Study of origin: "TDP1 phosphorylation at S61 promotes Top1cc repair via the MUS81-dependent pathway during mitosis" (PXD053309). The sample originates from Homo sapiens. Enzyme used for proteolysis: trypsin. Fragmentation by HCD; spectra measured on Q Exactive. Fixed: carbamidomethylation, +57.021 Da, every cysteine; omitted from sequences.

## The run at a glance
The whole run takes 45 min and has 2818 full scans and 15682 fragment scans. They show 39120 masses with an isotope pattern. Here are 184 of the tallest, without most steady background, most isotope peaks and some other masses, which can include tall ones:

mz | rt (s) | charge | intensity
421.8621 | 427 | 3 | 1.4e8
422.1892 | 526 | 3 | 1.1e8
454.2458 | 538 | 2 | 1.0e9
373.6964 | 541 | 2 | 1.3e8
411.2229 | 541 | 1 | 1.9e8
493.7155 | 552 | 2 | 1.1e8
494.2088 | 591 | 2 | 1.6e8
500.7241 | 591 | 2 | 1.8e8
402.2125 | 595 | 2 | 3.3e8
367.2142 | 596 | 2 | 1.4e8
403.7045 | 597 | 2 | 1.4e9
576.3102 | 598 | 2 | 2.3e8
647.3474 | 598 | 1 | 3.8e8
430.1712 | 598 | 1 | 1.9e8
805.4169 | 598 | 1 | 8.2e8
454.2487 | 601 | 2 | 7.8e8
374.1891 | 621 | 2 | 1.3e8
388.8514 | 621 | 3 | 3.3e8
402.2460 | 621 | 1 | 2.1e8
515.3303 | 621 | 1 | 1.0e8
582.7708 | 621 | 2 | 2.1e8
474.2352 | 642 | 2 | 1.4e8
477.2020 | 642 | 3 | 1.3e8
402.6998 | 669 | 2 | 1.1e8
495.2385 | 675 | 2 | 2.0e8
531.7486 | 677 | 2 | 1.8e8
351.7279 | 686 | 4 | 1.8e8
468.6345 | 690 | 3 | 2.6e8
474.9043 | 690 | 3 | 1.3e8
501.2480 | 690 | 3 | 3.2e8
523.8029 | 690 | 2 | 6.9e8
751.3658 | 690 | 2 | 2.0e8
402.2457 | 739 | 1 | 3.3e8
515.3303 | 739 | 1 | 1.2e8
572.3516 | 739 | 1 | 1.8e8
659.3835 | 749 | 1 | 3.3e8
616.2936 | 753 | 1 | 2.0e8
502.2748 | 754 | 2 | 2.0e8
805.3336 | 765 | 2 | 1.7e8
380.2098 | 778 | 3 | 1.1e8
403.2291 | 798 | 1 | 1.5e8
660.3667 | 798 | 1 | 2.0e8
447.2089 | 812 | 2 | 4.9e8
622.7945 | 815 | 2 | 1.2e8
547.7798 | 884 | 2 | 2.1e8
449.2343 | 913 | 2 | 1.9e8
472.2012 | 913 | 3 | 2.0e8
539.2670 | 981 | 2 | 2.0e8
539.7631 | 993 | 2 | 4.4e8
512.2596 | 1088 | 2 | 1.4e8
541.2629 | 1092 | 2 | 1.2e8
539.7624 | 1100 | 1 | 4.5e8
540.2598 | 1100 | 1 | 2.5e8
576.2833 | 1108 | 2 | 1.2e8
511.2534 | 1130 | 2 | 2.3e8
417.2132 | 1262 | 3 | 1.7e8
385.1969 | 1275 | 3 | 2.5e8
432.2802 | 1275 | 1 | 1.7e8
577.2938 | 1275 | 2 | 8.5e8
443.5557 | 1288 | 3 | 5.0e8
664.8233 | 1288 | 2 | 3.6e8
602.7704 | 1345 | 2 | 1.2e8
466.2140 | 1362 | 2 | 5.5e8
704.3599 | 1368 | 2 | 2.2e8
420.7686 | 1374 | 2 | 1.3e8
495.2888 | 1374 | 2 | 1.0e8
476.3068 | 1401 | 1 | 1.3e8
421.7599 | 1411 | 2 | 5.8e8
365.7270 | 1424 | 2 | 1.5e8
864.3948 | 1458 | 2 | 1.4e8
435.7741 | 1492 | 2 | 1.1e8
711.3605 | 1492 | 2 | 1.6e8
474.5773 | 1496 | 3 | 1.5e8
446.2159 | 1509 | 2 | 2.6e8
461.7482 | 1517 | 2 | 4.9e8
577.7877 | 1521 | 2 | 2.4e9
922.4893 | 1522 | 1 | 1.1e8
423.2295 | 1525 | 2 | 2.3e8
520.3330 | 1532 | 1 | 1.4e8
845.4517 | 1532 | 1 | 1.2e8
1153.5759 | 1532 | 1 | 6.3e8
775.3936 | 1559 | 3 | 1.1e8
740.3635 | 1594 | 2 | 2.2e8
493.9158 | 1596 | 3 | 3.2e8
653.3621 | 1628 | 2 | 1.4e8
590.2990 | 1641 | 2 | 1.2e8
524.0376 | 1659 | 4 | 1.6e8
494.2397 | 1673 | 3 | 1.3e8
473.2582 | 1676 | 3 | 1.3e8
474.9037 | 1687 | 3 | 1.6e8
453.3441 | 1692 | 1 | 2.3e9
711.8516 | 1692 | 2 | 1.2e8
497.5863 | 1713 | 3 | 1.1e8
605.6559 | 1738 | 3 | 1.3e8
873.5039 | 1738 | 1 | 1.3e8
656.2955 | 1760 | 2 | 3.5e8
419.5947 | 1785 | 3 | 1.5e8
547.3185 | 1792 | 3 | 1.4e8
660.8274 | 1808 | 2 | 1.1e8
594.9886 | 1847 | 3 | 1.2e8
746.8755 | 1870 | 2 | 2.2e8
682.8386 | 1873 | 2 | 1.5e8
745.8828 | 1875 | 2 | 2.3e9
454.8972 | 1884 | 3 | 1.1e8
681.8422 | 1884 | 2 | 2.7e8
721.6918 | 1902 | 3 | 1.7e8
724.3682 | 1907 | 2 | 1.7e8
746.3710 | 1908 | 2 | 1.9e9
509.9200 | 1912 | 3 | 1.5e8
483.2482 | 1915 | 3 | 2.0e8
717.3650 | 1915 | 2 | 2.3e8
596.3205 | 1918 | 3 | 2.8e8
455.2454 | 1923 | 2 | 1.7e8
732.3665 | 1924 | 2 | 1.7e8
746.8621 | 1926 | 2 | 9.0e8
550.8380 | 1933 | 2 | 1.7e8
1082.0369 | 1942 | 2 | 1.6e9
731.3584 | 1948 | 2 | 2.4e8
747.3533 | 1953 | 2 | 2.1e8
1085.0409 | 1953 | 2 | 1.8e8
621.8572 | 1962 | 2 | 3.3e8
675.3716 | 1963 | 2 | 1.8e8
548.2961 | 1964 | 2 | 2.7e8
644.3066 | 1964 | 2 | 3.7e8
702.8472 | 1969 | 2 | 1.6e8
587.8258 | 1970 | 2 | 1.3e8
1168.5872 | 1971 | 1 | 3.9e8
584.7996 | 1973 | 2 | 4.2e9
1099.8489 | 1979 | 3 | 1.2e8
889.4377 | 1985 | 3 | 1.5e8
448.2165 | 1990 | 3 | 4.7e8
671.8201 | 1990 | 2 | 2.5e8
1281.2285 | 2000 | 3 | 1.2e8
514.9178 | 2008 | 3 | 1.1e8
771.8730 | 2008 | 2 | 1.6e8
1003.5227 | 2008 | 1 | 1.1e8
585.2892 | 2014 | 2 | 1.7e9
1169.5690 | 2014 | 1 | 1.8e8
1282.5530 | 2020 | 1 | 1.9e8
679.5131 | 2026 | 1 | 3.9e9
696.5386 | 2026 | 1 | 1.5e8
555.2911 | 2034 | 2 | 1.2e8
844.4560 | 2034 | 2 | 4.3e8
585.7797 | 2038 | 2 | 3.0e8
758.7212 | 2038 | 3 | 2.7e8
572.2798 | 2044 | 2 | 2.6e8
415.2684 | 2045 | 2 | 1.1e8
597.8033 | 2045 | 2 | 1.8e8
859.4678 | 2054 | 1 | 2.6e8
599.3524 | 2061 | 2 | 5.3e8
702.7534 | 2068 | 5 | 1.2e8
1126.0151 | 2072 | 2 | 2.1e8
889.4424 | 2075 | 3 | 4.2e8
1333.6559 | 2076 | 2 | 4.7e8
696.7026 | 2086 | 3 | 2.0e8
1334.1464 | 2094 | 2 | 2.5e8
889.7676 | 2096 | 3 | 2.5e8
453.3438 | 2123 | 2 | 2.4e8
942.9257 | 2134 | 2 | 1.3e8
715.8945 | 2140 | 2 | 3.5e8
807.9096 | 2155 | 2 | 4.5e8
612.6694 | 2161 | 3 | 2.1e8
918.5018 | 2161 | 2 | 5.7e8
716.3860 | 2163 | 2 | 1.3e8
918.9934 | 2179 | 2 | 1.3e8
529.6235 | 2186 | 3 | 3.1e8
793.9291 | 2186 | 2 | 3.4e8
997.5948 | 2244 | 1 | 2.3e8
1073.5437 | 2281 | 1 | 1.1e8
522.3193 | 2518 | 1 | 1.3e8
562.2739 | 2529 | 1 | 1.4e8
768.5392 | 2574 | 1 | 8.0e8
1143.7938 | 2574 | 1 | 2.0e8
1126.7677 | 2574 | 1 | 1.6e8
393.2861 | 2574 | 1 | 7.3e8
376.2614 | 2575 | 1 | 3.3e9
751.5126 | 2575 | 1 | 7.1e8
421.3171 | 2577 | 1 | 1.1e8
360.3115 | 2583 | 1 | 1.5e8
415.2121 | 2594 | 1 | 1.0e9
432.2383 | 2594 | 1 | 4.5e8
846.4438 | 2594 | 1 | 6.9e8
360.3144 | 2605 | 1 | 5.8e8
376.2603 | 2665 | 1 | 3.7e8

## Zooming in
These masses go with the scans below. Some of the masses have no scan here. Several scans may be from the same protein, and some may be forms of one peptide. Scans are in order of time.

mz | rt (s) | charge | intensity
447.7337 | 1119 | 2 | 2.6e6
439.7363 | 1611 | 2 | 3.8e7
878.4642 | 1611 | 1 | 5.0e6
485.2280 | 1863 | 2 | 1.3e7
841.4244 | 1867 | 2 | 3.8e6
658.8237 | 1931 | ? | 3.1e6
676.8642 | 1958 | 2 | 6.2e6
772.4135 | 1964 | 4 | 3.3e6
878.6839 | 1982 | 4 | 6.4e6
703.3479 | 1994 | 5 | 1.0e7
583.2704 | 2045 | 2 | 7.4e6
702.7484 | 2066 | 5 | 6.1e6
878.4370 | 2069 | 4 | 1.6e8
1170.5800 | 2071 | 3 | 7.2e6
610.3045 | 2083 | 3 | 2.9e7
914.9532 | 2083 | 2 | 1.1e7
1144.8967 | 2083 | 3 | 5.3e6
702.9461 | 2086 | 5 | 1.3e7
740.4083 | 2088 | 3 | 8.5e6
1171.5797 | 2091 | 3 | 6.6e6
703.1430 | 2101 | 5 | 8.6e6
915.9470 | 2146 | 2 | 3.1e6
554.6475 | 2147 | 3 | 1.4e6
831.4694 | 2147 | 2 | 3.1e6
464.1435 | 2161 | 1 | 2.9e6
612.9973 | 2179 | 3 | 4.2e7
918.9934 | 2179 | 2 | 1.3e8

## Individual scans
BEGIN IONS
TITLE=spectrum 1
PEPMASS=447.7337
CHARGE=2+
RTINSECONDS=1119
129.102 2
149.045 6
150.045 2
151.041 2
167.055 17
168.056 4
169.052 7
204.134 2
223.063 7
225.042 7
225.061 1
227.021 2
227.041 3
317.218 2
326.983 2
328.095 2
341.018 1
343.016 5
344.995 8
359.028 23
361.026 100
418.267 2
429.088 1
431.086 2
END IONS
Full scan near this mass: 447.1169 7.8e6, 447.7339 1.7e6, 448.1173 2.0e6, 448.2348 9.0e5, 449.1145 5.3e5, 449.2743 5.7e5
Peptide candidates:
1. ESM(+15.99)LTLGK, probability 90%
Protein: Tyrosyl-DNA phosphodiesterase 1 (TDP1, Q9NUW8)
Fragment assignments:
  204.134 y2
  129.102 y1-18
  317.218 y3
  418.267 y4

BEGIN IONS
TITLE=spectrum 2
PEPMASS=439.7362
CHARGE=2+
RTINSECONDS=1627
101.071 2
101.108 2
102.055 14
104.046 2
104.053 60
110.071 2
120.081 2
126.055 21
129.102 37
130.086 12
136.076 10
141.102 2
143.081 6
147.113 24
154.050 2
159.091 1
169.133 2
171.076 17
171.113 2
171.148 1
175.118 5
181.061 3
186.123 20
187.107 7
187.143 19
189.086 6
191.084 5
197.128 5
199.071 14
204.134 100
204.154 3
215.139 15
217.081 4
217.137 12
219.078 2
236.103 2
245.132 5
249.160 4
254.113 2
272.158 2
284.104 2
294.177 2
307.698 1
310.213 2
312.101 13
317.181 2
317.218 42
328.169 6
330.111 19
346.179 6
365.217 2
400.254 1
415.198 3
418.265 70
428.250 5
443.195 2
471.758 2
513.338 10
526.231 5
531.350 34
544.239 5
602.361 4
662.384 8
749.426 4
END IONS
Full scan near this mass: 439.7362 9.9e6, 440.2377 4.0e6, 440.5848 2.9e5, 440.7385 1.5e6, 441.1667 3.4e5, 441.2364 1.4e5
Against scan 1, the neutral mass is about 16.00 Da lighter. Recurring here: that scan's y2, y3 and y4.
Peptide candidates:
1. ESMLTLGK, probability 99%
Protein: Tyrosyl-DNA phosphodiesterase 1 (TDP1, Q9NUW8)
Fragment assignments:
  204.134 y2
  418.265 y4
  104.053 imm(M)
  317.218 y3
  129.102 y1-18
  531.350 y5
  147.113 y1
  186.123 y2-18
  330.111 b3-18
  187.143 LT-28 internal
  215.139 LT internal
  199.071 b2-18
  102.055 a1
  130.086 y1-17
  217.137 ML-28 internal
  513.338 y5-18
  662.384 y6
  187.107 y2-17
  189.086 a2
  346.179 MLT internal
  328.169 MLT-18 internal
  197.128 LT-18 internal
  544.239 b5-18
  191.084 SM-28 internal
  245.132 ML internal
  749.426 y7
  217.081 b2
  272.158 TLG internal
  219.078 SM internal
  101.108 imm(K)
  171.113 LG internal
  443.195 b4-18
  400.254 y4-18

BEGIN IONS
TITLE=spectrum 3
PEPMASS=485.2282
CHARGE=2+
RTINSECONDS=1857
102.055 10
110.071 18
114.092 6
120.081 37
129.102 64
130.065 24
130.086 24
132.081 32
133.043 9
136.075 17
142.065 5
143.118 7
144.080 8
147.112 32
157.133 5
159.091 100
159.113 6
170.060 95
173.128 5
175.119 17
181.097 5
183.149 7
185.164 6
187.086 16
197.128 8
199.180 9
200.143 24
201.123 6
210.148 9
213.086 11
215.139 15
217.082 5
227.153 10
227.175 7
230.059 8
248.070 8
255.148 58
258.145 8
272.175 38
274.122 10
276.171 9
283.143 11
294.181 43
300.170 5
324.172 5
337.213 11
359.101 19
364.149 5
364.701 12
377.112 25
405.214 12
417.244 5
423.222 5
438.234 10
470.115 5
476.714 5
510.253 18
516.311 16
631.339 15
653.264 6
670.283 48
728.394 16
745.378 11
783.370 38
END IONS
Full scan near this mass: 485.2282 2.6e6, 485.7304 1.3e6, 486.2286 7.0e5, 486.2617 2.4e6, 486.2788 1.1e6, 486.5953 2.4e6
Peptide candidates:
1. WLCSEFK, probability 99%
Protein: Tyrosyl-DNA phosphodiesterase 1 (TDP1, Q9NUW8)
Fragment assignments:
  159.091 imm(W)
  129.102 y1-18
  670.283 y5
  294.181 y2
  272.175 a2
  783.370 y6
  120.081 imm(F)
  147.112 y1
  377.112 CSE internal
  130.086 y1-17
  359.101 CSE-18 internal
  510.253 y4
  405.214 y3-18
  102.055 imm(E)
  276.171 y2-18
  133.043 imm(C(cam))
  653.264 y5-17
  423.222 y3
  476.714 prec-17^2
  364.149 SEF internal
  300.170 b2

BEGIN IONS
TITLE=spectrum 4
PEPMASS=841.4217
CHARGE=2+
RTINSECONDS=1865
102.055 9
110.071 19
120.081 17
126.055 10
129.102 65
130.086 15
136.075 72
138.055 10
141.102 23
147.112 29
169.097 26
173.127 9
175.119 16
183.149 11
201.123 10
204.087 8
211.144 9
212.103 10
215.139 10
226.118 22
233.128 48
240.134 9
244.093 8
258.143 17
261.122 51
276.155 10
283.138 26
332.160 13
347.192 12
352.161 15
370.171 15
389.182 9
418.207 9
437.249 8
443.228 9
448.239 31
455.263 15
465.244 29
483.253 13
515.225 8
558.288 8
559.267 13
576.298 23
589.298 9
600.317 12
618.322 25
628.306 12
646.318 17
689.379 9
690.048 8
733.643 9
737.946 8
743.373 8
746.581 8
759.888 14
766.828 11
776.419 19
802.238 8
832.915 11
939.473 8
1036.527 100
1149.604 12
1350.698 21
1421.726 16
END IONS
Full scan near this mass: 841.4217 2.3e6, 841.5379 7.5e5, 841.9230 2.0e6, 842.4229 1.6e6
Peptide candidates:
1. YPAGGSLPYSIQTAEK, probability 99%
Protein: Tyrosyl-DNA phosphodiesterase 1 (TDP1, Q9NUW8)
Fragment assignments:
  1036.527 y9
  136.075 imm(Y)
  129.102 y1-18
  261.122 b2
  233.128 a2
  448.239 y4
  147.112 y1
  283.138 PAGG internal
  169.097 PA internal
  618.322 a7
  141.102 PA-28 internal
  576.298 y5
  226.118 PAG internal
  1350.698 y13
  776.419 y7
  646.318 b7
  258.143 y2-18
  1421.726 y14
  130.086 y1-17
  370.171 PAGGS internal
  759.888 y15^2
  332.160 b3
  483.253 PAGGSL internal
  559.267 y5-17
  628.306 b7-18
  347.192 y3
  1149.604 y10
  832.915 prec-17^2
  183.149 LP-28 internal
  276.155 y2
  201.123 SL internal
  389.182 b4
  589.298 PYSIQ internal
  689.379 y6
  211.144 LP internal
  173.127 SL-28 internal
  102.055 imm(E)
  515.225 b6-18
  743.373 b8
  558.288 y5-18
  939.473 y8

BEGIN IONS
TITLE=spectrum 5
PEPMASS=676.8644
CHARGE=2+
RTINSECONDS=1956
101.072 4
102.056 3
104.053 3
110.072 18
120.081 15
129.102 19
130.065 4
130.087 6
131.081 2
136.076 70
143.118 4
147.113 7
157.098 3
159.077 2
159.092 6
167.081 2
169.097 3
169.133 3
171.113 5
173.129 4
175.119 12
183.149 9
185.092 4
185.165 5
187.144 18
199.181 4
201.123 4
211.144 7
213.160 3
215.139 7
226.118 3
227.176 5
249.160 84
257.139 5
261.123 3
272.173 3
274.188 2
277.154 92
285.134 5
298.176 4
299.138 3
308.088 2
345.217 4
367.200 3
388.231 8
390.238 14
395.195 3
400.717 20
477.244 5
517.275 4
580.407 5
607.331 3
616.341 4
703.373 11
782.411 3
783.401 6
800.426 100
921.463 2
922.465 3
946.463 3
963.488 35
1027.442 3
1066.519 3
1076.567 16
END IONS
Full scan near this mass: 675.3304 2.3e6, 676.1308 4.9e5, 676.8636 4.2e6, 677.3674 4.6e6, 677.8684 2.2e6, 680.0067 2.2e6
Peptide candidates:
1. YLIYPSVENVR, probability 99%
Protein: Tyrosyl-DNA phosphodiesterase 1 (TDP1, Q9NUW8)
Fragment assignments:
  800.426 y7
  277.154 b2
  249.160 a2
  136.076 imm(Y)
  963.488 y8
  400.717 y7^2
  1076.567 y9
  390.238 b3
  175.119 y1
  703.373 y6
  388.231 y3
  783.401 y7-17
  227.176 LI internal
  616.341 y5
  517.275 y4
  199.181 LI-28 internal
  185.092 PS internal
  946.463 y8-17
  261.123 YP internal
  157.098 PS-28 internal
  102.056 imm(E)
  782.411 y7-18
  167.081 PS-18 internal
  274.188 y2

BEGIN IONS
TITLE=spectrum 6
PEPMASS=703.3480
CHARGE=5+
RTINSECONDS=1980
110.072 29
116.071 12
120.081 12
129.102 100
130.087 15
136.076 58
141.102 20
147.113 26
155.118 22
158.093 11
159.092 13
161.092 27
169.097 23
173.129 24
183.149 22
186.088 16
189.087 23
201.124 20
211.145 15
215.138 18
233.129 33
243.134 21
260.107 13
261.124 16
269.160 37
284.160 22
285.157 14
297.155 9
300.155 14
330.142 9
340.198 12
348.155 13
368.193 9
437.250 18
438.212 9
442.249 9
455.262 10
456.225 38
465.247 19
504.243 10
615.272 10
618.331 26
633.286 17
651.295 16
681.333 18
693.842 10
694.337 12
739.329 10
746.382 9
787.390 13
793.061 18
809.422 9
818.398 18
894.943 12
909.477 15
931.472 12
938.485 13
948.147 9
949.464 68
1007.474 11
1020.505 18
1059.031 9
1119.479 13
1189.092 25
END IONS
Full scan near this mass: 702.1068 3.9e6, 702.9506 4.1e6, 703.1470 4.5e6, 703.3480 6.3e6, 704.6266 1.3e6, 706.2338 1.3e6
Peptide candidates:
1. TSLEGYPAGGSLPYSIQTAEKQNWLHSYFHK isolated at M+3, probability 90%
Protein: Tyrosyl-DNA phosphodiesterase 1 (TDP1, Q9NUW8)
Fragment assignments:
  129.102 y1-18
  136.076 imm(Y)
  110.072 imm(H)
  161.092 a2
  147.113 y1
  1189.092 y19^2
  189.087 b2
  284.160 b3-18
  818.398 y6
  681.333 y5
  793.061 y19^3
  633.286 b6-18
  186.088 AGG internal
  651.295 b6
  130.087 y1-17
  300.155 LEG internal
  159.092 imm(W)
  348.155 PYS internal
  120.081 imm(F)
  931.472 y7
  894.943 y14^2
  330.142 PYS-18 internal
  1059.031 y17^2

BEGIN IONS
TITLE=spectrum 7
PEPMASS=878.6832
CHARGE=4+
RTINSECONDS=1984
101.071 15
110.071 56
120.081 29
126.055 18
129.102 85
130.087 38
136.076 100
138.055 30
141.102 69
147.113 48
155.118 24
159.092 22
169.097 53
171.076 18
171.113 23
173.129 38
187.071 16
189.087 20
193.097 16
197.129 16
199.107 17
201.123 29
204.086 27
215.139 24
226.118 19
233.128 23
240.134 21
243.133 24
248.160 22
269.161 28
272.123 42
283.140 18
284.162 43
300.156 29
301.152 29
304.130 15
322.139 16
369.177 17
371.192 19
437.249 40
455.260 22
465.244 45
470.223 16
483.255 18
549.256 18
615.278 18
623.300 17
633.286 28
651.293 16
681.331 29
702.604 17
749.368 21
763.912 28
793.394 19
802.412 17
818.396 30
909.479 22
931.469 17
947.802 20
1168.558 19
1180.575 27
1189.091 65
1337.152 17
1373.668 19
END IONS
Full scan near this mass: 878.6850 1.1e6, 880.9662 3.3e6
Peptide candidates:
1. TSLEGYPAGGSLPYSIQTAEKQNWLHSYFHK isolated at M+2, probability 60%
Protein: Tyrosyl-DNA phosphodiesterase 1 (TDP1, Q9NUW8), if the peptide is right
Fragment assignments:
  136.076 imm(Y)
  129.102 y1-18
  1189.091 y19^2
  110.071 imm(H)
  147.113 y1
  284.162 b3-18
  130.087 y1-17
  818.396 y6
  120.081 imm(F)
  301.152 QTA internal
  300.156 LEG internal
  681.331 y5
  633.286 b6-18
  1180.575 y19-17^2
  159.092 imm(W)
  189.087 b2
  226.118 PAG internal
  483.255 PAGGSL internal
  171.076 b2-18
  283.140 PAGG internal
  623.300 a6
  1337.152 y23-18^2
  931.469 y7
  651.293 b6
  470.223 b5-18
  101.071 imm(Q)

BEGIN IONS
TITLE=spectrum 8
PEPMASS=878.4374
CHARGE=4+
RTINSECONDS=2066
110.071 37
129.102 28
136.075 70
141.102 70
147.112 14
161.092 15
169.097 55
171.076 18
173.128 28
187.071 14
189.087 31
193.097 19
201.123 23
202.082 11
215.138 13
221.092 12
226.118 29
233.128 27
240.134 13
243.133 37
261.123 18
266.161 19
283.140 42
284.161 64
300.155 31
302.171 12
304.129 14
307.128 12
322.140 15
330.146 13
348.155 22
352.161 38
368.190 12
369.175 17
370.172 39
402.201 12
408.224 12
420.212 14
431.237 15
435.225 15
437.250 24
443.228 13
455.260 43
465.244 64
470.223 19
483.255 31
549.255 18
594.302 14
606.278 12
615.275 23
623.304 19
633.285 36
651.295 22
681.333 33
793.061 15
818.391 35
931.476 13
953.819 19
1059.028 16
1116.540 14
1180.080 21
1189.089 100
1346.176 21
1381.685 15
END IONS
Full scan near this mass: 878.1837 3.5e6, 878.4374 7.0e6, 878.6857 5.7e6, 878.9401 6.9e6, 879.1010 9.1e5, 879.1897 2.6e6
Peptide candidates:
1. TSLEGYPAGGSLPYSIQTAEKQNWLHSYFHK isolated at M+1, probability 90%
Protein: Tyrosyl-DNA phosphodiesterase 1 (TDP1, Q9NUW8)
Fragment assignments:
  1189.089 y19^2
  136.075 imm(Y)
  284.161 b3-18
  283.140 PAGG internal
  370.172 PAGGS internal
  110.071 imm(H)
  633.285 b6-18
  818.391 y6
  681.333 y5
  483.255 PAGGSL internal
  189.087 b2
  300.155 LEG internal
  226.118 PAG internal
  129.102 y1-18
  651.295 b6
  348.155 PYS internal
  1346.176 y23^2
  1180.080 y19-18^2
  470.223 b5-18
  623.304 a6
  266.161 y2-18
  171.076 b2-18
  1059.028 y17^2
  161.092 a2
  431.237 y3
  1381.685 y24^2
  793.061 y19^3
  147.112 y1
  594.302 y4
  931.476 y7
  330.146 PYS-18 internal
  302.171 b3
  202.082 GGS internal

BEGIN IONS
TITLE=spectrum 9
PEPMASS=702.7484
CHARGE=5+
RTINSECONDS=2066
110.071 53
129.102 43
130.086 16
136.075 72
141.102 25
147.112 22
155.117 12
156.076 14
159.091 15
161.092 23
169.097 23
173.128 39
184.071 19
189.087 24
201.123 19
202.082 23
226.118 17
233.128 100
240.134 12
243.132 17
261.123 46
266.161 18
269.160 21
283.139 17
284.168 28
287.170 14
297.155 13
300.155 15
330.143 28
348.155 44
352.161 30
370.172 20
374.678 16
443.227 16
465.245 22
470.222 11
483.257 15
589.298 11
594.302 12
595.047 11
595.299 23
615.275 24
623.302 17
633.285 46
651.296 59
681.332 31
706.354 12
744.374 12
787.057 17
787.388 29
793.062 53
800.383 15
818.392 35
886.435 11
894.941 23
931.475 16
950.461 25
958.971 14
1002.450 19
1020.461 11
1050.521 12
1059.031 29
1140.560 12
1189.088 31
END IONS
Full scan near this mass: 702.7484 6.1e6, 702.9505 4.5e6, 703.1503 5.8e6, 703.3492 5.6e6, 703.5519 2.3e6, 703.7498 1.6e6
Peptide candidates:
1. TSLEGYPAGGSLPYSIQTAEKQNWLHSYFHK, probability 99%
Protein: Tyrosyl-DNA phosphodiesterase 1 (TDP1, Q9NUW8)
Fragment assignments:
  233.128 YP-28 internal
  136.075 imm(Y)
  651.296 b6
  110.071 imm(H)
  793.062 y19^3
  261.123 YP internal
  633.285 b6-18
  348.155 PYS internal
  129.102 y1-18
  173.128 SL-28 internal
  818.392 y6
  1189.088 y19^2
  681.332 y5
  1059.031 y17^2
  284.168 y2
  330.143 PYS-18 internal
  950.461 y15-17^2
  141.102 PA-28 internal
  189.087 b2
  894.941 y14^2
  161.092 a2
  202.082 GGS internal
  169.097 PA internal
  147.112 y1
  370.172 PAGGS internal
  1002.450 b11-18
  201.123 SL internal
  184.071 GGS-18 internal
  266.161 y2-18
  243.132 LE internal
  623.302 a6
  283.139 PAGG internal
  226.118 PAG internal
  931.475 y7
  130.086 y1-17
  800.383 y6-18
  159.091 imm(W)
  483.257 PAGGSL internal
  300.155 LEG internal
  958.971 y15^2
  1050.521 y17-17^2
  1140.560 y18^2
  706.354 y17^3
  744.374 y11^2
  594.302 y4
  589.298 PYSIQ internal
  470.222 b5-18
  886.435 y14-17^2
  1020.461 b11

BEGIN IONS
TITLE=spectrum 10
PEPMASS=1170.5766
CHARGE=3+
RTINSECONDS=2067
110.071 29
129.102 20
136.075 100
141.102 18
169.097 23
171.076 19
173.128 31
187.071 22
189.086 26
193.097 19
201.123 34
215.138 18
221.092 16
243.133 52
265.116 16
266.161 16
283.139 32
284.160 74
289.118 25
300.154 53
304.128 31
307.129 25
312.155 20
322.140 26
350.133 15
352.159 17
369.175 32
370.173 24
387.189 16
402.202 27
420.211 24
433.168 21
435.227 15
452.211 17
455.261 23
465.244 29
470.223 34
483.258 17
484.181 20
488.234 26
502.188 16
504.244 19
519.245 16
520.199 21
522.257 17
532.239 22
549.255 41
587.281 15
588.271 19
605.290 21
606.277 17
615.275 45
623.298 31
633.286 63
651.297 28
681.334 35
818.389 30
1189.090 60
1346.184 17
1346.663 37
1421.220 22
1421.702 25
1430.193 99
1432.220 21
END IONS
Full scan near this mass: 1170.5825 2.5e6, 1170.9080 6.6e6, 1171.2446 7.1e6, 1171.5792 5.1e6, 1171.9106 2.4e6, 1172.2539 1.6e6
The same neutral mass as scan 9, at another charge and at about the same time. The peaks in common include that scan's b2, b6, y5, y6 and y19^2.
Peptide candidates:
1. TSLEGYPAGGSLPYSIQTAEKQNWLHSYFHK, probability 60%
Protein: Tyrosyl-DNA phosphodiesterase 1 (TDP1, Q9NUW8), if the peptide is right
Fragment assignments:
  136.075 imm(Y)
  284.160 b3-18
  633.286 b6-18
  1189.090 y19^2
  300.154 LEG internal
  1346.663 b25^2
  681.334 y5
  470.223 b5-18
  283.139 PAGG internal
  623.298 a6
  818.389 y6
  110.071 imm(H)
  651.297 b6
  189.086 b2
  488.234 b5
  1421.702 y25-17^2
  370.173 PAGGS internal
  129.102 y1-18
  171.076 b2-18
  483.258 PAGGSL internal
  387.189 SLEG internal
  266.161 y2-18
  350.133 EGY internal

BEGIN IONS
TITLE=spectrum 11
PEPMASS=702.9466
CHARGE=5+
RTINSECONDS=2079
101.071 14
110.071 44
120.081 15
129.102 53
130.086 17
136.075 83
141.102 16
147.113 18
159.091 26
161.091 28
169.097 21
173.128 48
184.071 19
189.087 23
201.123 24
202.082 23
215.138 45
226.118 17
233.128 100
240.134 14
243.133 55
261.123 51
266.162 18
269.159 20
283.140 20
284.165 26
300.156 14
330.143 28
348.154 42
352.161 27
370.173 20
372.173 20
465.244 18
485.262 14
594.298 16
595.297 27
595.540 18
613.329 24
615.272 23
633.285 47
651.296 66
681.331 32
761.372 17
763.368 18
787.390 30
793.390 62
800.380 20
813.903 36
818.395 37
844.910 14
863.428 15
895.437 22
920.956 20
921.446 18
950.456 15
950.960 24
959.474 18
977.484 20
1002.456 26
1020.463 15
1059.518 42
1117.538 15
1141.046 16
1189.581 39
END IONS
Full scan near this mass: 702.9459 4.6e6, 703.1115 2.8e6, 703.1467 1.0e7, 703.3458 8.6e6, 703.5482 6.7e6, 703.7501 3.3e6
Compared with scan 9, this peptide measures about 0.99 Da heavier. The peaks in common include scan 9's b2, b6, b11, y1, y4, y5 and y6. Moved by the same mass, divided by the ion's charge: that scan's y14^2 to 895.437, y15^2 to 959.474, y17^2 to 1059.518, y18^2 to 1141.046, y19^2 to 1189.581.
Peptide candidates:
1. TSLEGYPAGGSLPYSIQTAEKQ(+0.98)NWLHSYFHK, probability 50%
2. TSLEGYPAGGSLPYSIQTAEKQN(+0.98)WLHSYFHK, probability 35%
The peaks do not settle the modification site.
Protein: Tyrosyl-DNA phosphodiesterase 1 (TDP1, Q9NUW8)
Fragment assignments (first sequence):
  233.128 YP-28 internal
  136.075 imm(Y)
  651.296 b6
  793.390 y19^3
  243.133 LE internal
  129.102 y1-18
  261.123 YP internal
  173.128 SL-28 internal
  633.285 b6-18
  215.138 LE-28 internal
  110.071 imm(H)
  348.154 PYS internal
  1059.518 y17^2
  1189.581 y19^2
  818.395 y6
  681.331 y5
  330.143 PYS-18 internal
  161.091 a2
  1002.456 b11-18
  159.091 imm(W)
  284.165 b3-18
  950.960 y15-17^2
  201.123 SL internal
  189.087 b2
  202.082 GGS internal
  895.437 y14^2
  169.097 PA internal
  800.380 y6-18
  283.140 PAGG internal
  370.173 PAGGS internal
  184.071 GGS-18 internal
  147.113 y1
  266.162 y2-18
  959.474 y15^2
  226.118 PAG internal
  130.086 y1-17
  594.298 y4
  1141.046 y18^2
  141.102 PA-28 internal
  950.456 y15-18^2
  1117.538 y8
  1020.463 b11
  120.081 imm(F)
  101.071 imm(Q)
  844.910 y13^2
  300.156 LEG internal

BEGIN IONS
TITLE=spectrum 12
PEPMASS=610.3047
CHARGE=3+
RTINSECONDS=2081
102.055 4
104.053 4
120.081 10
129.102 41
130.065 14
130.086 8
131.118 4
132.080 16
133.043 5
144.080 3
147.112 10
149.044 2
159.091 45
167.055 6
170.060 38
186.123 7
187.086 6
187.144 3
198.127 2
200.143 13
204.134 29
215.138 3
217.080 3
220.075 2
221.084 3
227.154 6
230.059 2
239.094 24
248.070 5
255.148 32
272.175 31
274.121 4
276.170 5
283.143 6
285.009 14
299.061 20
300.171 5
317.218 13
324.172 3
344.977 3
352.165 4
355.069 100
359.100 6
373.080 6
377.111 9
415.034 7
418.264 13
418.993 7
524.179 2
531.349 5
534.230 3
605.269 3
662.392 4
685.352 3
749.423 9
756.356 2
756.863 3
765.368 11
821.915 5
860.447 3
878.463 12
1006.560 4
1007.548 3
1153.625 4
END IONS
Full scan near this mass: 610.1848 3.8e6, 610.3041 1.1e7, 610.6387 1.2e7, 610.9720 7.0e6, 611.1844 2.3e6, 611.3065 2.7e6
Against scan 3, this peptide measures about 859.45 Da heavier. Shared peaks include scan 3's b2 and y1. Shifted by that mass: scan 3's y2 to 1153.625 (y10 here).
Peptide candidates:
1. WLCSEFKESMLTLGK, probability 99%
Protein: Tyrosyl-DNA phosphodiesterase 1 (TDP1, Q9NUW8)
Fragment assignments:
  159.091 imm(W)
  129.102 y1-18
  272.175 a2
  204.134 y2
  418.264 y4
  317.218 y3
  878.463 y8
  765.368 y13^2
  147.112 y1
  120.081 imm(F)
  749.423 y7
  377.111 CSE internal
  130.086 y1-17
  186.123 y2-18
  359.100 CSE-18 internal
  133.043 imm(C(cam))
  821.915 y14^2
  531.349 y5
  300.171 b2
  1006.560 y9
  1153.625 y10
  104.053 imm(M)
  102.055 imm(E)
  662.392 y6
  685.352 y12^2
  756.863 y13-17^2
  860.447 y8-18
  524.179 CSEF internal
  756.356 y13-18^2

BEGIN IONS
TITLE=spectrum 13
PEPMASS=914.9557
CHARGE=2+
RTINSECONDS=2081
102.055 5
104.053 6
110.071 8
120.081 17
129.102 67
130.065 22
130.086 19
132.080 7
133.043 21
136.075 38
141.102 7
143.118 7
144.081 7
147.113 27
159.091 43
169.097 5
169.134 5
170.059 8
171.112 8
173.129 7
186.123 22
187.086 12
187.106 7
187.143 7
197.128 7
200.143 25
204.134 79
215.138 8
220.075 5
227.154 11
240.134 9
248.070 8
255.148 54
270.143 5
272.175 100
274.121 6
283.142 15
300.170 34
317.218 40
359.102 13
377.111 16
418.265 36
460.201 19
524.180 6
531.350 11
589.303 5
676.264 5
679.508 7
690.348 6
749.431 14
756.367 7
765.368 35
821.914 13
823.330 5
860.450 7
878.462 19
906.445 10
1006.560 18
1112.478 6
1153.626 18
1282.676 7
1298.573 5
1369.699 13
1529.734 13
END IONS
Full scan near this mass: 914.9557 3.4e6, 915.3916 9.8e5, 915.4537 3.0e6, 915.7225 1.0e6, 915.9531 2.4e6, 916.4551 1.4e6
Same neutral mass as scan 12, in a different charge state and at about the same time. The peaks in common include scan 12's y3, y4, y5, y8, y9, y10, y13^2 and y14^2.
Peptide candidates:
1. WLCSEFKESMLTLGK, probability 99%
Protein: Tyrosyl-DNA phosphodiesterase 1 (TDP1, Q9NUW8)
Fragment assignments:
  272.175 a2
  204.134 y2
  129.102 y1-18
  159.091 imm(W)
  317.218 y3
  418.265 y4
  765.368 y13^2
  300.170 b2
  147.113 y1
  186.123 y2-18
  133.043 imm(C(cam))
  460.201 b3
  130.086 y1-17
  878.462 y8
  1153.626 y10
  1006.560 y9
  120.081 imm(F)
  377.111 CSE internal
  1529.734 y13
  821.914 y14^2
  359.102 CSE-18 internal
  1369.699 y12
  531.350 y5
  906.445 prec-17^2
  215.138 LT internal
  171.112 LG internal
  248.070 CS internal
  197.128 LT-18 internal
  187.143 LT-28 internal
  187.106 y2-17
  1282.676 y11
  860.450 y8-18
  143.118 LG-28 internal
  756.367 y13-18^2
  524.180 CSEF internal
  274.121 LC internal
  104.053 imm(M)
  102.055 imm(E)
  220.075 CS-28 internal

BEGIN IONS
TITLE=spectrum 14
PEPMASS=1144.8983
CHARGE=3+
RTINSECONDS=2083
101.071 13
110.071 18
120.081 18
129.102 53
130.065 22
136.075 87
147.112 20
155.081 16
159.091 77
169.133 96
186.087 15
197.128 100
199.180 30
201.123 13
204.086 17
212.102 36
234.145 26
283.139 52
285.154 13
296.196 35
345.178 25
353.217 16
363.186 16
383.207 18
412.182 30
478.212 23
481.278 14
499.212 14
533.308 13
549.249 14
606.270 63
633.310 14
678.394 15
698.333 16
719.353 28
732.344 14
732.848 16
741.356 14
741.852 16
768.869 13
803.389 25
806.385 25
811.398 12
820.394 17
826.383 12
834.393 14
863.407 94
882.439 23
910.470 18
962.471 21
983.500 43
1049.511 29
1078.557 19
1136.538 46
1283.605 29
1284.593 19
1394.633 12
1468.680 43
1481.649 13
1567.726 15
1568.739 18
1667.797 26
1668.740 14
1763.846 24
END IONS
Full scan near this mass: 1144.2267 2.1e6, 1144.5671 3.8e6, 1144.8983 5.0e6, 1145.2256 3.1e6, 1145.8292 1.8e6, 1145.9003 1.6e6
Peptide candidates:
1. LLKDHASSMPNAESWPVVGQFSSVGSLGADESK isolated at M+2, probability 99%
Protein: Tyrosyl-DNA phosphodiesterase 1 (TDP1, Q9NUW8)
Fragment assignments:
  197.128 PV internal
  169.133 b3-18^2
  863.407 y9
  159.091 imm(W)
  606.270 y6
  129.102 y1-18
  283.139 PNA internal
  1136.538 y12
  1468.680 y15
  983.500 b9
  212.102 PN internal
  296.196 PVV internal
  199.180 a2
  412.182 PNAE internal
  1049.511 y11
  1283.605 y13
  719.353 y7
  234.145 y2
  345.178 y3-18
  806.385 y8
  478.212 y4
  882.439 y18^2
  962.471 y10
  147.112 y1
  120.081 imm(F)
  383.207 WPV internal
  110.071 imm(H)
  363.186 y3
  353.217 PVVG internal
  732.848 b14-17^2
  741.852 b14^2+i
  186.087 NA internal
  678.394 b6
  481.278 PVVGQ internal
  834.393 b15^2
  549.249 y5
  732.344 b14-18^2
  741.356 b14^2
  499.212 PNAES internal
  633.310 b12^2
  285.154 VGQ internal
  201.123 SL internal
  101.071 imm(Q)
  1394.633 y14-17

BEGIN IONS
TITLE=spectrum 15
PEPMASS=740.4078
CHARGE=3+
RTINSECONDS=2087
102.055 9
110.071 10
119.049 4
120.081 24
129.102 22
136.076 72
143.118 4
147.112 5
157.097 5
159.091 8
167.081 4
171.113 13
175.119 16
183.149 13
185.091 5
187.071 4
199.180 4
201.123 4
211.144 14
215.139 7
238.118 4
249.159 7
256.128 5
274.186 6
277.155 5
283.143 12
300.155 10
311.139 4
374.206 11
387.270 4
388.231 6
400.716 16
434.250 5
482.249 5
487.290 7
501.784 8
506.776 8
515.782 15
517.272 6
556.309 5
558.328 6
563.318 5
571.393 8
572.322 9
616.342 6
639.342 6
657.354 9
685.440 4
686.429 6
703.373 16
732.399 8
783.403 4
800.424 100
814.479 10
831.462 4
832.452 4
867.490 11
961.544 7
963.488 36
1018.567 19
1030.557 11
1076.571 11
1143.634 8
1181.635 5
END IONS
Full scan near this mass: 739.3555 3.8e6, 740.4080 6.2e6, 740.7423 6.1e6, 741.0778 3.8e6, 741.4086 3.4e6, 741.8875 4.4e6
Relative to scan 5, this peptide measures about 866.49 Da heavier. Shared peaks include scan 5's y3, y4, y5, y6, y7, y7^2, y8 and y9. Shifted by that mass: scan 5's b2 to 1143.634 (b11 here).
Peptide candidates:
1. TPGKSSVPLYLIYPSVENVR, probability 99%
Protein: Tyrosyl-DNA phosphodiesterase 1 (TDP1, Q9NUW8)
Fragment assignments:
  800.424 y7
  136.076 imm(Y)
  963.488 y8
  175.119 y1
  400.716 y7^2
  703.373 y6
  515.782 b10^2
  211.144 PL internal
  183.149 PL-28 internal
  171.113 a2
  1030.557 b10
  867.490 b9
  1076.571 y9
  374.206 PLY internal
  657.354 b7
  572.322 b11^2
  102.055 imm(E)
  1143.634 b11
  506.776 b10-18^2
  487.290 PLYL internal
  249.159 LY-28 internal
  388.231 y3
  274.186 y2
  616.342 y5
  639.342 b7-18
  517.272 y4
  277.155 LY internal
  556.309 PGKSSV internal
  482.249 y8^2
  434.250 b9^2
  185.091 PS internal
  563.318 b11-18^2
  256.128 b3
  157.097 PS-28 internal
  167.081 PS-18 internal
  831.462 y14^2
  238.118 b3-18
  783.403 y7-17

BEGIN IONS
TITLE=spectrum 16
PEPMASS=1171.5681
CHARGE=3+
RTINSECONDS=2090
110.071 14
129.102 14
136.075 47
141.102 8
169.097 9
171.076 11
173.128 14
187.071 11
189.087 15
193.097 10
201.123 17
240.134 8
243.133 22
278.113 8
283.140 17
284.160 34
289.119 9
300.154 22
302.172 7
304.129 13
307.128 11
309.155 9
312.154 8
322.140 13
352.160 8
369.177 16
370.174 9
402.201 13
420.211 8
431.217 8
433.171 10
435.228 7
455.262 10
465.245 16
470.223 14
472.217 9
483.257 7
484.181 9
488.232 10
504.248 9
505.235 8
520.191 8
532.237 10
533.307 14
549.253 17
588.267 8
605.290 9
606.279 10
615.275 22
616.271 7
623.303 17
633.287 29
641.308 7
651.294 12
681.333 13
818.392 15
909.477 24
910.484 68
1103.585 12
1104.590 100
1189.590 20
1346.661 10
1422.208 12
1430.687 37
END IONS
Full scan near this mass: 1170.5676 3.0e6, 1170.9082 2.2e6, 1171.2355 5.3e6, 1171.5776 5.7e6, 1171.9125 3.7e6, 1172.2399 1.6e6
Peptide candidates:
1. TSLEGYPAGGSLPYSIQTAEKQN(+0.98)WLHSYFHK isolated at M+2, probability 55%
2. TSLEGYPAGGSLPYSIQTAEKQ(+0.98)NWLHSYFHK isolated at M+2, probability 15%
3. TSLEGYPAGGSLPYSIQ(+0.98)TAEKQNWLHSYFHK isolated at M+2, probability 15%
Protein: Tyrosyl-DNA phosphodiesterase 1 (TDP1, Q9NUW8)
Fragment assignments (first sequence):
  136.075 imm(Y)
  1430.687 y25^2
  284.160 b3-18
  633.287 b6-18
  300.154 LEG internal
  1189.590 y19^2
  283.140 PAGG internal
  623.303 a6
  818.392 y6
  189.087 b2
  110.071 imm(H)
  129.102 y1-18
  470.223 b5-18
  681.333 y5
  651.294 b6
  1422.208 y25-17^2
  171.076 b2-18
  488.232 b5
  1346.661 y23^2
  370.174 PAGGS internal
  431.217 b4
  483.257 PAGGSL internal
  302.172 b3

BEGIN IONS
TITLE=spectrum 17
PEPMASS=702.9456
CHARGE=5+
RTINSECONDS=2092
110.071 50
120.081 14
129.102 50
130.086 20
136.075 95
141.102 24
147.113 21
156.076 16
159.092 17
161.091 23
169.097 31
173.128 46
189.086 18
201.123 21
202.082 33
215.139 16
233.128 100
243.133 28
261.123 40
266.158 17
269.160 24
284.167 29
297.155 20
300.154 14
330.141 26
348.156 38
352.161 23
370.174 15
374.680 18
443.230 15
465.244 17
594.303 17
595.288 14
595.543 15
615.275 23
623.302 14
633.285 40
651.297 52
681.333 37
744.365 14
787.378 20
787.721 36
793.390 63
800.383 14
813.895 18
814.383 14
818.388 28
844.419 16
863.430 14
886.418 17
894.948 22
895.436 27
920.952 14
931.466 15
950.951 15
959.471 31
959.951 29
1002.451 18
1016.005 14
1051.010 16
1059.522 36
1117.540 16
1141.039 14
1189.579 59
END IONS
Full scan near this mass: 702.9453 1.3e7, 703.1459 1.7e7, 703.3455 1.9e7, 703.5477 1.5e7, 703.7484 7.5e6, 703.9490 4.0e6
Against scan 9, the neutral mass is about 0.99 Da heavier. Recurring here: that scan's b6, y1, y2, y4, y5, y6, y7 and y14^2. Moved by the same mass, divided by the ion's charge: that scan's y15^2 to 959.471, y17^2 to 1059.522, y18^2 to 1141.039, y19^2 to 1189.579, y19^3 to 793.390.
Peptide candidates:
1. TSLEGYPAGGSLPYSIQ(+0.98)TAEKQNWLHSYFHK, probability 85%
2. TSLEGYPAGGSLPYSIQTAEKQ(+0.98)NWLHSYFHK, probability 5%
The peaks do not settle the modification site.
Protein: Tyrosyl-DNA phosphodiesterase 1 (TDP1, Q9NUW8)
Fragment assignments (first sequence):
  233.128 YP-28 internal
  136.075 imm(Y)
  793.390 y19^3
  1189.579 y19^2
  651.297 b6
  110.071 imm(H)
  129.102 y1-18
  173.128 SL-28 internal
  261.123 YP internal
  633.285 b6-18
  348.156 PYS internal
  681.333 y5
  1059.522 y17^2
  202.082 GGS internal
  959.471 y15^2
  169.097 PA internal
  284.167 y2
  243.133 LE internal
  818.388 y6
  330.141 PYS-18 internal
  141.102 PA-28 internal
  161.091 a2
  894.948 y14^2
  201.123 SL internal
  147.113 y1
  130.086 y1-17
  189.086 b2
  1002.451 b11-18
  266.158 y2-18
  159.092 imm(W)
  594.303 y4
  886.418 y14-17^2
  844.419 y13^2
  1117.540 y8
  1051.010 y17-17^2
  215.139 LE-28 internal
  931.466 y7
  950.951 y15-17^2
  370.174 PAGGS internal
  800.383 y6-18
  120.081 imm(F)
  300.154 LEG internal
  623.302 a6
  1141.039 y18^2
  1016.005 y16^2

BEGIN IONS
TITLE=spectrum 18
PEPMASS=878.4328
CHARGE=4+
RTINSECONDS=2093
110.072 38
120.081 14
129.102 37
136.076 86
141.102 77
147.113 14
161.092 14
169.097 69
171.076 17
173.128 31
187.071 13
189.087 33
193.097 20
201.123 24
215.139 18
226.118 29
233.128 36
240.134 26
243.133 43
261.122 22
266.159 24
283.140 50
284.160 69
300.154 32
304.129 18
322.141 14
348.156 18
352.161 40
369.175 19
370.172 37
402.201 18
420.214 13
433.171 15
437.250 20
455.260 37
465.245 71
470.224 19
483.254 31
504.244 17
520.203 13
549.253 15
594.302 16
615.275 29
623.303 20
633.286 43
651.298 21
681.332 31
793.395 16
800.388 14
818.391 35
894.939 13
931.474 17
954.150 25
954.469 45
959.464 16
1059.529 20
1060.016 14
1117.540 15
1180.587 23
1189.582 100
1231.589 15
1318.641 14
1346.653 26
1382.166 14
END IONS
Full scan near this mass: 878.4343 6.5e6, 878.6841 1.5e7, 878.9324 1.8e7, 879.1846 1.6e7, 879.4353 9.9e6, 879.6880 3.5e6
Same neutral mass as scan 17, in a different charge state and at about the same time. Recurring here: that scan's y6, y7, y8, y14^2, y15^2, y17^2, y19^2 and y19^3.
Peptide candidates:
1. TSLEGYPAGGSLPYSIQ(+0.98)TAEKQNWLHSYFHK, probability 90%
2. TSLEGYPAGGSLPYSIQTAEKQ(+0.98)NWLHSYFHK, probability 5%
The peaks do not settle the modification site.
Protein: Tyrosyl-DNA phosphodiesterase 1 (TDP1, Q9NUW8)
Fragment assignments (first sequence):
  1189.582 y19^2
  136.076 imm(Y)
  141.102 PA-28 internal
  169.097 PA internal
  284.160 b3-18
  283.140 PAGG internal
  633.286 b6-18
  243.133 LE internal
  110.072 imm(H)
  370.172 PAGGS internal
  129.102 y1-18
  233.128 YP-28 internal
  818.391 y6
  189.087 b2
  300.154 LEG internal
  173.128 SL-28 internal
  681.332 y5
  483.254 PAGGSL internal
  226.118 PAG internal
  1346.653 y23^2
  954.150 y25^3
  266.159 y2-18
  201.123 SL internal
  1180.587 y19-18^2
  261.122 YP internal
  651.298 b6
  1059.529 y17^2
  623.303 a6
  470.224 b5-18
  348.156 PYS internal
  215.139 LE-28 internal
  931.474 y7
  171.076 b2-18
  793.395 y19^3
  959.464 y15^2
  594.302 y4
  1117.540 y8
  1231.589 y9
  800.388 y6-18
  120.081 imm(F)
  147.113 y1
  161.092 a2
  1382.166 y24^2
  187.071 EG internal
  894.939 y14^2

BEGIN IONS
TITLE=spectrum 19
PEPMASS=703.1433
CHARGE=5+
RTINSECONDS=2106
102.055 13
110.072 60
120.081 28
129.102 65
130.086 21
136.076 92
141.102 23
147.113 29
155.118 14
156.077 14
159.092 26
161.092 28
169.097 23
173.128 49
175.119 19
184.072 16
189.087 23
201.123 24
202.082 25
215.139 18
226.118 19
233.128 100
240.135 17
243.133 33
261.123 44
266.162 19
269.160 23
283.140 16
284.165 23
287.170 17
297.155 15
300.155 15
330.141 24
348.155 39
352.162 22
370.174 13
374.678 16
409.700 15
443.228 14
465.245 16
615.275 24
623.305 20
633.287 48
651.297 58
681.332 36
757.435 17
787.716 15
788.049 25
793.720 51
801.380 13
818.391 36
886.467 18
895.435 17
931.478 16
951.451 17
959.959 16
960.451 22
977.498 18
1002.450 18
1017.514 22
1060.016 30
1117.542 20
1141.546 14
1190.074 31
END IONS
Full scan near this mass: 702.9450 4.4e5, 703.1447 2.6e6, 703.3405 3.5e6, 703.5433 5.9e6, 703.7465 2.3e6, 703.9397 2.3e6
Against scan 18, the neutral mass is about 0.98 Da heavier. Shared peaks include scan 18's b2, b6, y1, y5, y6 and y7. Shifted by that mass, divided by the ion's charge: scan 18's y14^2 to 895.435, y15^2 to 959.959, y17^2 to 1060.016, y19^2 to 1190.074, y19^3 to 793.720.
Peptide candidates:
1. TSLEGYPAGGSLPYSIQ(+0.98)TAEKQ(+0.98)NWLHSYFHK, probability 55%
2. TSLEGYPAGGSLPYSIQ(+0.98)TAEKQN(+0.98)WLHSYFHK, probability 35%
The peaks do not settle the modification site.
Protein: Tyrosyl-DNA phosphodiesterase 1 (TDP1, Q9NUW8)
Fragment assignments (first sequence):
  233.128 YP-28 internal
  136.076 imm(Y)
  129.102 y1-18
  110.072 imm(H)
  651.297 b6
  793.720 y19^3
  173.128 SL-28 internal
  633.287 b6-18
  261.123 YP internal
  348.155 PYS internal
  681.332 y5
  818.391 y6
  243.133 LE internal
  1190.074 y19^2
  1060.016 y17^2
  147.113 y1
  120.081 imm(F)
  161.092 a2
  159.092 imm(W)
  202.082 GGS internal
  201.123 SL internal
  141.102 PA-28 internal
  189.087 b2
  169.097 PA internal
  130.086 y1-17
  623.305 a6
  226.118 PAG internal
  266.162 y2-18
  1002.450 b11-18
  215.139 LE-28 internal
  895.435 y14^2
  951.451 y15-17^2
  184.072 GGS-18 internal
  959.959 y15^2
  283.140 PAGG internal
  931.478 y7
  409.700 y6^2
  300.155 LEG internal
  1141.546 y18^2
  102.055 imm(E)
  801.380 b8-18
  370.174 PAGGS internal

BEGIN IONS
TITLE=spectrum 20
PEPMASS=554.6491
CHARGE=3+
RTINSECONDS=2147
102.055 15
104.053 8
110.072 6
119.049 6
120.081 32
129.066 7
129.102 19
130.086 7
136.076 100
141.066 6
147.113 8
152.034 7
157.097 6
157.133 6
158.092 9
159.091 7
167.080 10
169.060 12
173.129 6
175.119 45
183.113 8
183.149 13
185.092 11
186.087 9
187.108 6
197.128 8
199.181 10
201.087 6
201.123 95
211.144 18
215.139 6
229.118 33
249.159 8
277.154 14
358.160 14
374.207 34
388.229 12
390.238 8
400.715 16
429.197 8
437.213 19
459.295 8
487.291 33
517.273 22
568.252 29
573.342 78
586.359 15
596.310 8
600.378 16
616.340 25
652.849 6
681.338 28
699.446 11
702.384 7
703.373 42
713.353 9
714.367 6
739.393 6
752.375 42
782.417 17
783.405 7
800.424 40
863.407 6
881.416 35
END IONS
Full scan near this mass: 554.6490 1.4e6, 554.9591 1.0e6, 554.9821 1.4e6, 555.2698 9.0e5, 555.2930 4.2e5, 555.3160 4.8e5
Relative to scan 5, this peptide measures about 309.21 Da heavier. Shared peaks include scan 5's y1, y3, y4, y5, y6, y7 and y7^2. Moved by the same mass: that scan's b2 to 586.359 (b5 here), b3 to 699.446 (b6 here).
Peptide candidates:
1. VPLYLIYPSVENVR, probability 99%
Protein: Tyrosyl-DNA phosphodiesterase 1 (TDP1, Q9NUW8)
Fragment assignments:
  136.076 imm(Y)
  175.119 y1
  703.373 y6
  800.424 y7
  374.207 PLY internal
  487.291 PLYL internal
  616.340 y5
  517.273 y4
  782.417 y7-18
  600.378 PLYLI internal
  400.715 y7^2
  586.359 b5
  102.055 imm(E)
  388.229 y3
  699.446 b6
  158.092 y1-17
  390.238 LYL internal
  197.128 b2
  783.405 y7-17

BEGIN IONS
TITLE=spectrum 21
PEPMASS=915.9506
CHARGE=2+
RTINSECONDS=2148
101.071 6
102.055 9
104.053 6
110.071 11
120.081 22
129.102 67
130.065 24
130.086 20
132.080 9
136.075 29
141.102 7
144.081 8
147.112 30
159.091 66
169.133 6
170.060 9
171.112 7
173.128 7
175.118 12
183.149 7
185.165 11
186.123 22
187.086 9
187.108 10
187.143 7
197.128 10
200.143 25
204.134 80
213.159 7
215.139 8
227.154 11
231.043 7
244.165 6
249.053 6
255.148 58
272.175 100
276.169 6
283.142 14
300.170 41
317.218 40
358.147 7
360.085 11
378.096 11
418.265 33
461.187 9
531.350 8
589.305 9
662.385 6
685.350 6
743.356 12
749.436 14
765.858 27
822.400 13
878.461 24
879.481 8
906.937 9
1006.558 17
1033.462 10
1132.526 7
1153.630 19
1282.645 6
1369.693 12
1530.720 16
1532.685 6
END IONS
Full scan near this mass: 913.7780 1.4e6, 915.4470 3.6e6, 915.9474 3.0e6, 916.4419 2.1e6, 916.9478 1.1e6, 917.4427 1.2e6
Peptide candidates:
1. WLCSEFKESMLTLGK isolated at M+2, probability 99%
Protein: Tyrosyl-DNA phosphodiesterase 1 (TDP1, Q9NUW8)
Fragment assignments:
  272.175 a2
  204.134 y2
  129.102 y1-18
  159.091 imm(W)
  300.170 b2
  317.218 y3
  418.265 y4
  147.112 y1
  878.461 y8
  120.081 imm(F)
  186.123 y2-18
  130.086 y1-17
  1153.630 y10
  1006.558 y9
  1369.693 y12
  187.108 y2-17
  197.128 LT-18 internal
  102.055 imm(E)
  531.350 y5
  215.139 LT internal
  187.143 LT-28 internal
  171.112 LG internal
  276.169 FK internal
  685.350 y12^2
  104.053 imm(M)
  662.385 y6

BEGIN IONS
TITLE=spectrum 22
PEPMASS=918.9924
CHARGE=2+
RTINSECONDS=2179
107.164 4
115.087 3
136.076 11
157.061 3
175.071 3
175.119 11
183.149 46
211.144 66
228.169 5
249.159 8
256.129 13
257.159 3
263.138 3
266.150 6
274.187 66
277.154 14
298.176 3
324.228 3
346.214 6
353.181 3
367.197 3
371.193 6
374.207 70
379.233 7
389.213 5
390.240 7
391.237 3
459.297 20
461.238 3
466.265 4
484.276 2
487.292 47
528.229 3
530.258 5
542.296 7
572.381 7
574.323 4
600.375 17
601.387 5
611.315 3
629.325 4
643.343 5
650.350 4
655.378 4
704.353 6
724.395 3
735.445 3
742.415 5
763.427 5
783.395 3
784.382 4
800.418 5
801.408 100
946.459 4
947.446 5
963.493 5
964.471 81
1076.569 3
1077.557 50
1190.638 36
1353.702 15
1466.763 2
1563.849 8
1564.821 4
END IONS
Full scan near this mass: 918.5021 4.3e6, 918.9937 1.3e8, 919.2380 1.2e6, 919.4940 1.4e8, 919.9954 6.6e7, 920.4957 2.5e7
Peptide candidates:
1. SSVPLYLIYPSVEN(+0.98)VR, probability 99%
Protein: Tyrosyl-DNA phosphodiesterase 1 (TDP1, Q9NUW8)
Fragment assignments:
  801.408 y7
  964.471 y8
  374.207 PLY internal
  274.187 y2
  211.144 PL internal
  1077.557 y9
  487.292 PLYL internal
  183.149 PL-28 internal
  1190.638 y10
  600.375 PLYLI internal
  1353.702 y11
  277.154 LY internal
  256.129 b3-18
  175.119 y1
  136.076 imm(Y)
  249.159 LY-28 internal
  1563.849 y13
  390.240 LYL internal
  704.353 y6
  371.193 b4
  389.213 y3
  947.446 y8-17
  742.415 b7-18
  946.459 y8-18
  629.325 b6-18
  784.382 y7-17
  466.265 b5-18
  461.238 IYPS internal
  353.181 b4-18
  528.229 PSVEN(+0.98) internal
  783.395 y7-18
  175.071 b2
  257.159 y2-17
  157.061 b2-18
  484.276 b5

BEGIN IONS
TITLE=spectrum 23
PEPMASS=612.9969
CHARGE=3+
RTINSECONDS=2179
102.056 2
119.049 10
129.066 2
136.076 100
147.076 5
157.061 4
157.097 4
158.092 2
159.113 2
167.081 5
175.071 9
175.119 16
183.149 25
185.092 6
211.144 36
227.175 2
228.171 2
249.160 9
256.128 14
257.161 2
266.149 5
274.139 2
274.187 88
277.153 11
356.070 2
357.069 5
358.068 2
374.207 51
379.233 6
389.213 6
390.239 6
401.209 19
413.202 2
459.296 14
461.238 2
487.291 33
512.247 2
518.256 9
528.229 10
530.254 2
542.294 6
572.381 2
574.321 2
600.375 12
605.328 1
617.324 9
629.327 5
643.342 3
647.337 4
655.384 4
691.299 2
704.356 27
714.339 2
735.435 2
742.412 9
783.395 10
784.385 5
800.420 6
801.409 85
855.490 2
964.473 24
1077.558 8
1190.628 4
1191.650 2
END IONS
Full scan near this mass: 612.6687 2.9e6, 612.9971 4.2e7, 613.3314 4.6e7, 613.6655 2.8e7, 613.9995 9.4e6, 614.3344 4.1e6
Same neutral mass as scan 22, at another charge and at about the same time. Shared peaks include scan 22's y1, y2, y3, y6, y7, y8, y9 and y10.
Peptide candidates:
1. SSVPLYLIYPSVEN(+0.98)VR, probability 99%
Protein: Tyrosyl-DNA phosphodiesterase 1 (TDP1, Q9NUW8)
Fragment assignments:
  136.076 imm(Y)
  274.187 y2
  801.409 y7
  374.207 PLY internal
  211.144 PL internal
  487.291 PLYL internal
  704.356 y6
  183.149 PL-28 internal
  964.473 y8
  401.209 y7^2
  175.119 y1
  256.128 b3-18
  600.375 PLYLI internal
  277.153 LY internal
  783.395 y7-18
  528.229 PSVEN(+0.98) internal
  617.324 y5
  175.071 b2
  518.256 y4
  742.412 b7-18
  249.160 LY-28 internal
  1077.558 y9
  185.092 PS internal
  389.213 y3
  390.239 LYL internal
  147.076 a2
  167.081 PS-18 internal
  629.327 b6-18
  784.385 y7-17
  1190.628 y10
  157.061 b2-18
  647.337 b6
  157.097 PS-28 internal
  413.202 PSVE internal
  257.161 y2-17
  461.238 IYPS internal
  227.175 LI internal
  158.092 y1-17
  855.490 b8-18
  274.139 b3
  102.056 imm(E)

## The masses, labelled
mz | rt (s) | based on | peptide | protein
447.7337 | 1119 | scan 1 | ESM(+15.99)LTLGK | TDP1
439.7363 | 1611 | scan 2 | ESMLTLGK | TDP1
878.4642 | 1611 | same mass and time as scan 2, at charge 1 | ESMLTLGK | TDP1
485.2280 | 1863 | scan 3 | WLCSEFK | TDP1
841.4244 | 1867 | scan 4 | YPAGGSLPYSIQTAEK | TDP1
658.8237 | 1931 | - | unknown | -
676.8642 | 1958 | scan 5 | YLIYPSVENVR | TDP1
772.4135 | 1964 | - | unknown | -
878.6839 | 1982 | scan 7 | TSLEGYPAGGSLPYSIQTAEKQNWLHSYFHK isolated at M+2 (uncertain) | TDP1, if the peptide is right
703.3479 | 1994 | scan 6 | TSLEGYPAGGSLPYSIQTAEKQNWLHSYFHK isolated at M+3 | TDP1
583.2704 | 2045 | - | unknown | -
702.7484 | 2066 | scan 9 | TSLEGYPAGGSLPYSIQTAEKQNWLHSYFHK | TDP1
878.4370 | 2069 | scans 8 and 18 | TSLEGYPAGGSLPYSIQTAEKQNWLHSYFHK isolated at M+1 | TDP1
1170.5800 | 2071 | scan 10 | TSLEGYPAGGSLPYSIQTAEKQNWLHSYFHK (uncertain) | TDP1, if the peptide is right
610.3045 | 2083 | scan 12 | WLCSEFKESMLTLGK | TDP1
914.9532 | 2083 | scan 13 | WLCSEFKESMLTLGK | TDP1
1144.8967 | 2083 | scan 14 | LLKDHASSMPNAESWPVVGQFSSVGSLGADESK isolated at M+2 | TDP1
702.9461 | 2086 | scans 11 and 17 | TSLEGYPAGGSLPYSIQ(+0.98)TAEKQNWLHSYFHK (site uncertain) | TDP1
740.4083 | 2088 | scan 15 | TPGKSSVPLYLIYPSVENVR | TDP1
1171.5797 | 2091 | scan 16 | TSLEGYPAGGSLPYSIQTAEKQN(+0.98)WLHSYFHK isolated at M+2 (uncertain) | TDP1
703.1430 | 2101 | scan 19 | TSLEGYPAGGSLPYSIQ(+0.98)TAEKQ(+0.98)NWLHSYFHK (site uncertain) | TDP1
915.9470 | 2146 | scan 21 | WLCSEFKESMLTLGK isolated at M+2 | TDP1
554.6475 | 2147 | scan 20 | VPLYLIYPSVENVR | TDP1
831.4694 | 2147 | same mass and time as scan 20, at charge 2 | VPLYLIYPSVENVR | TDP1
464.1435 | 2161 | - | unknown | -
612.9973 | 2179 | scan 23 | SSVPLYLIYPSVEN(+0.98)VR | TDP1
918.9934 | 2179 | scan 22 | SSVPLYLIYPSVEN(+0.98)VR | TDP1

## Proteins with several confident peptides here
- Scans 1, 2, 3, 4, 5, 6, 8, 9, 11, 12, 13, 14, 15, 16, 17, 18, 19, 20, 21, 22 and 23: 10 peptides of Tyrosyl-DNA phosphodiesterase 1 (TDP1, Q9NUW8). These scans cover residues 378-425 and 429-479 of its 608 residues. Scans 7 and 10 may belong here too.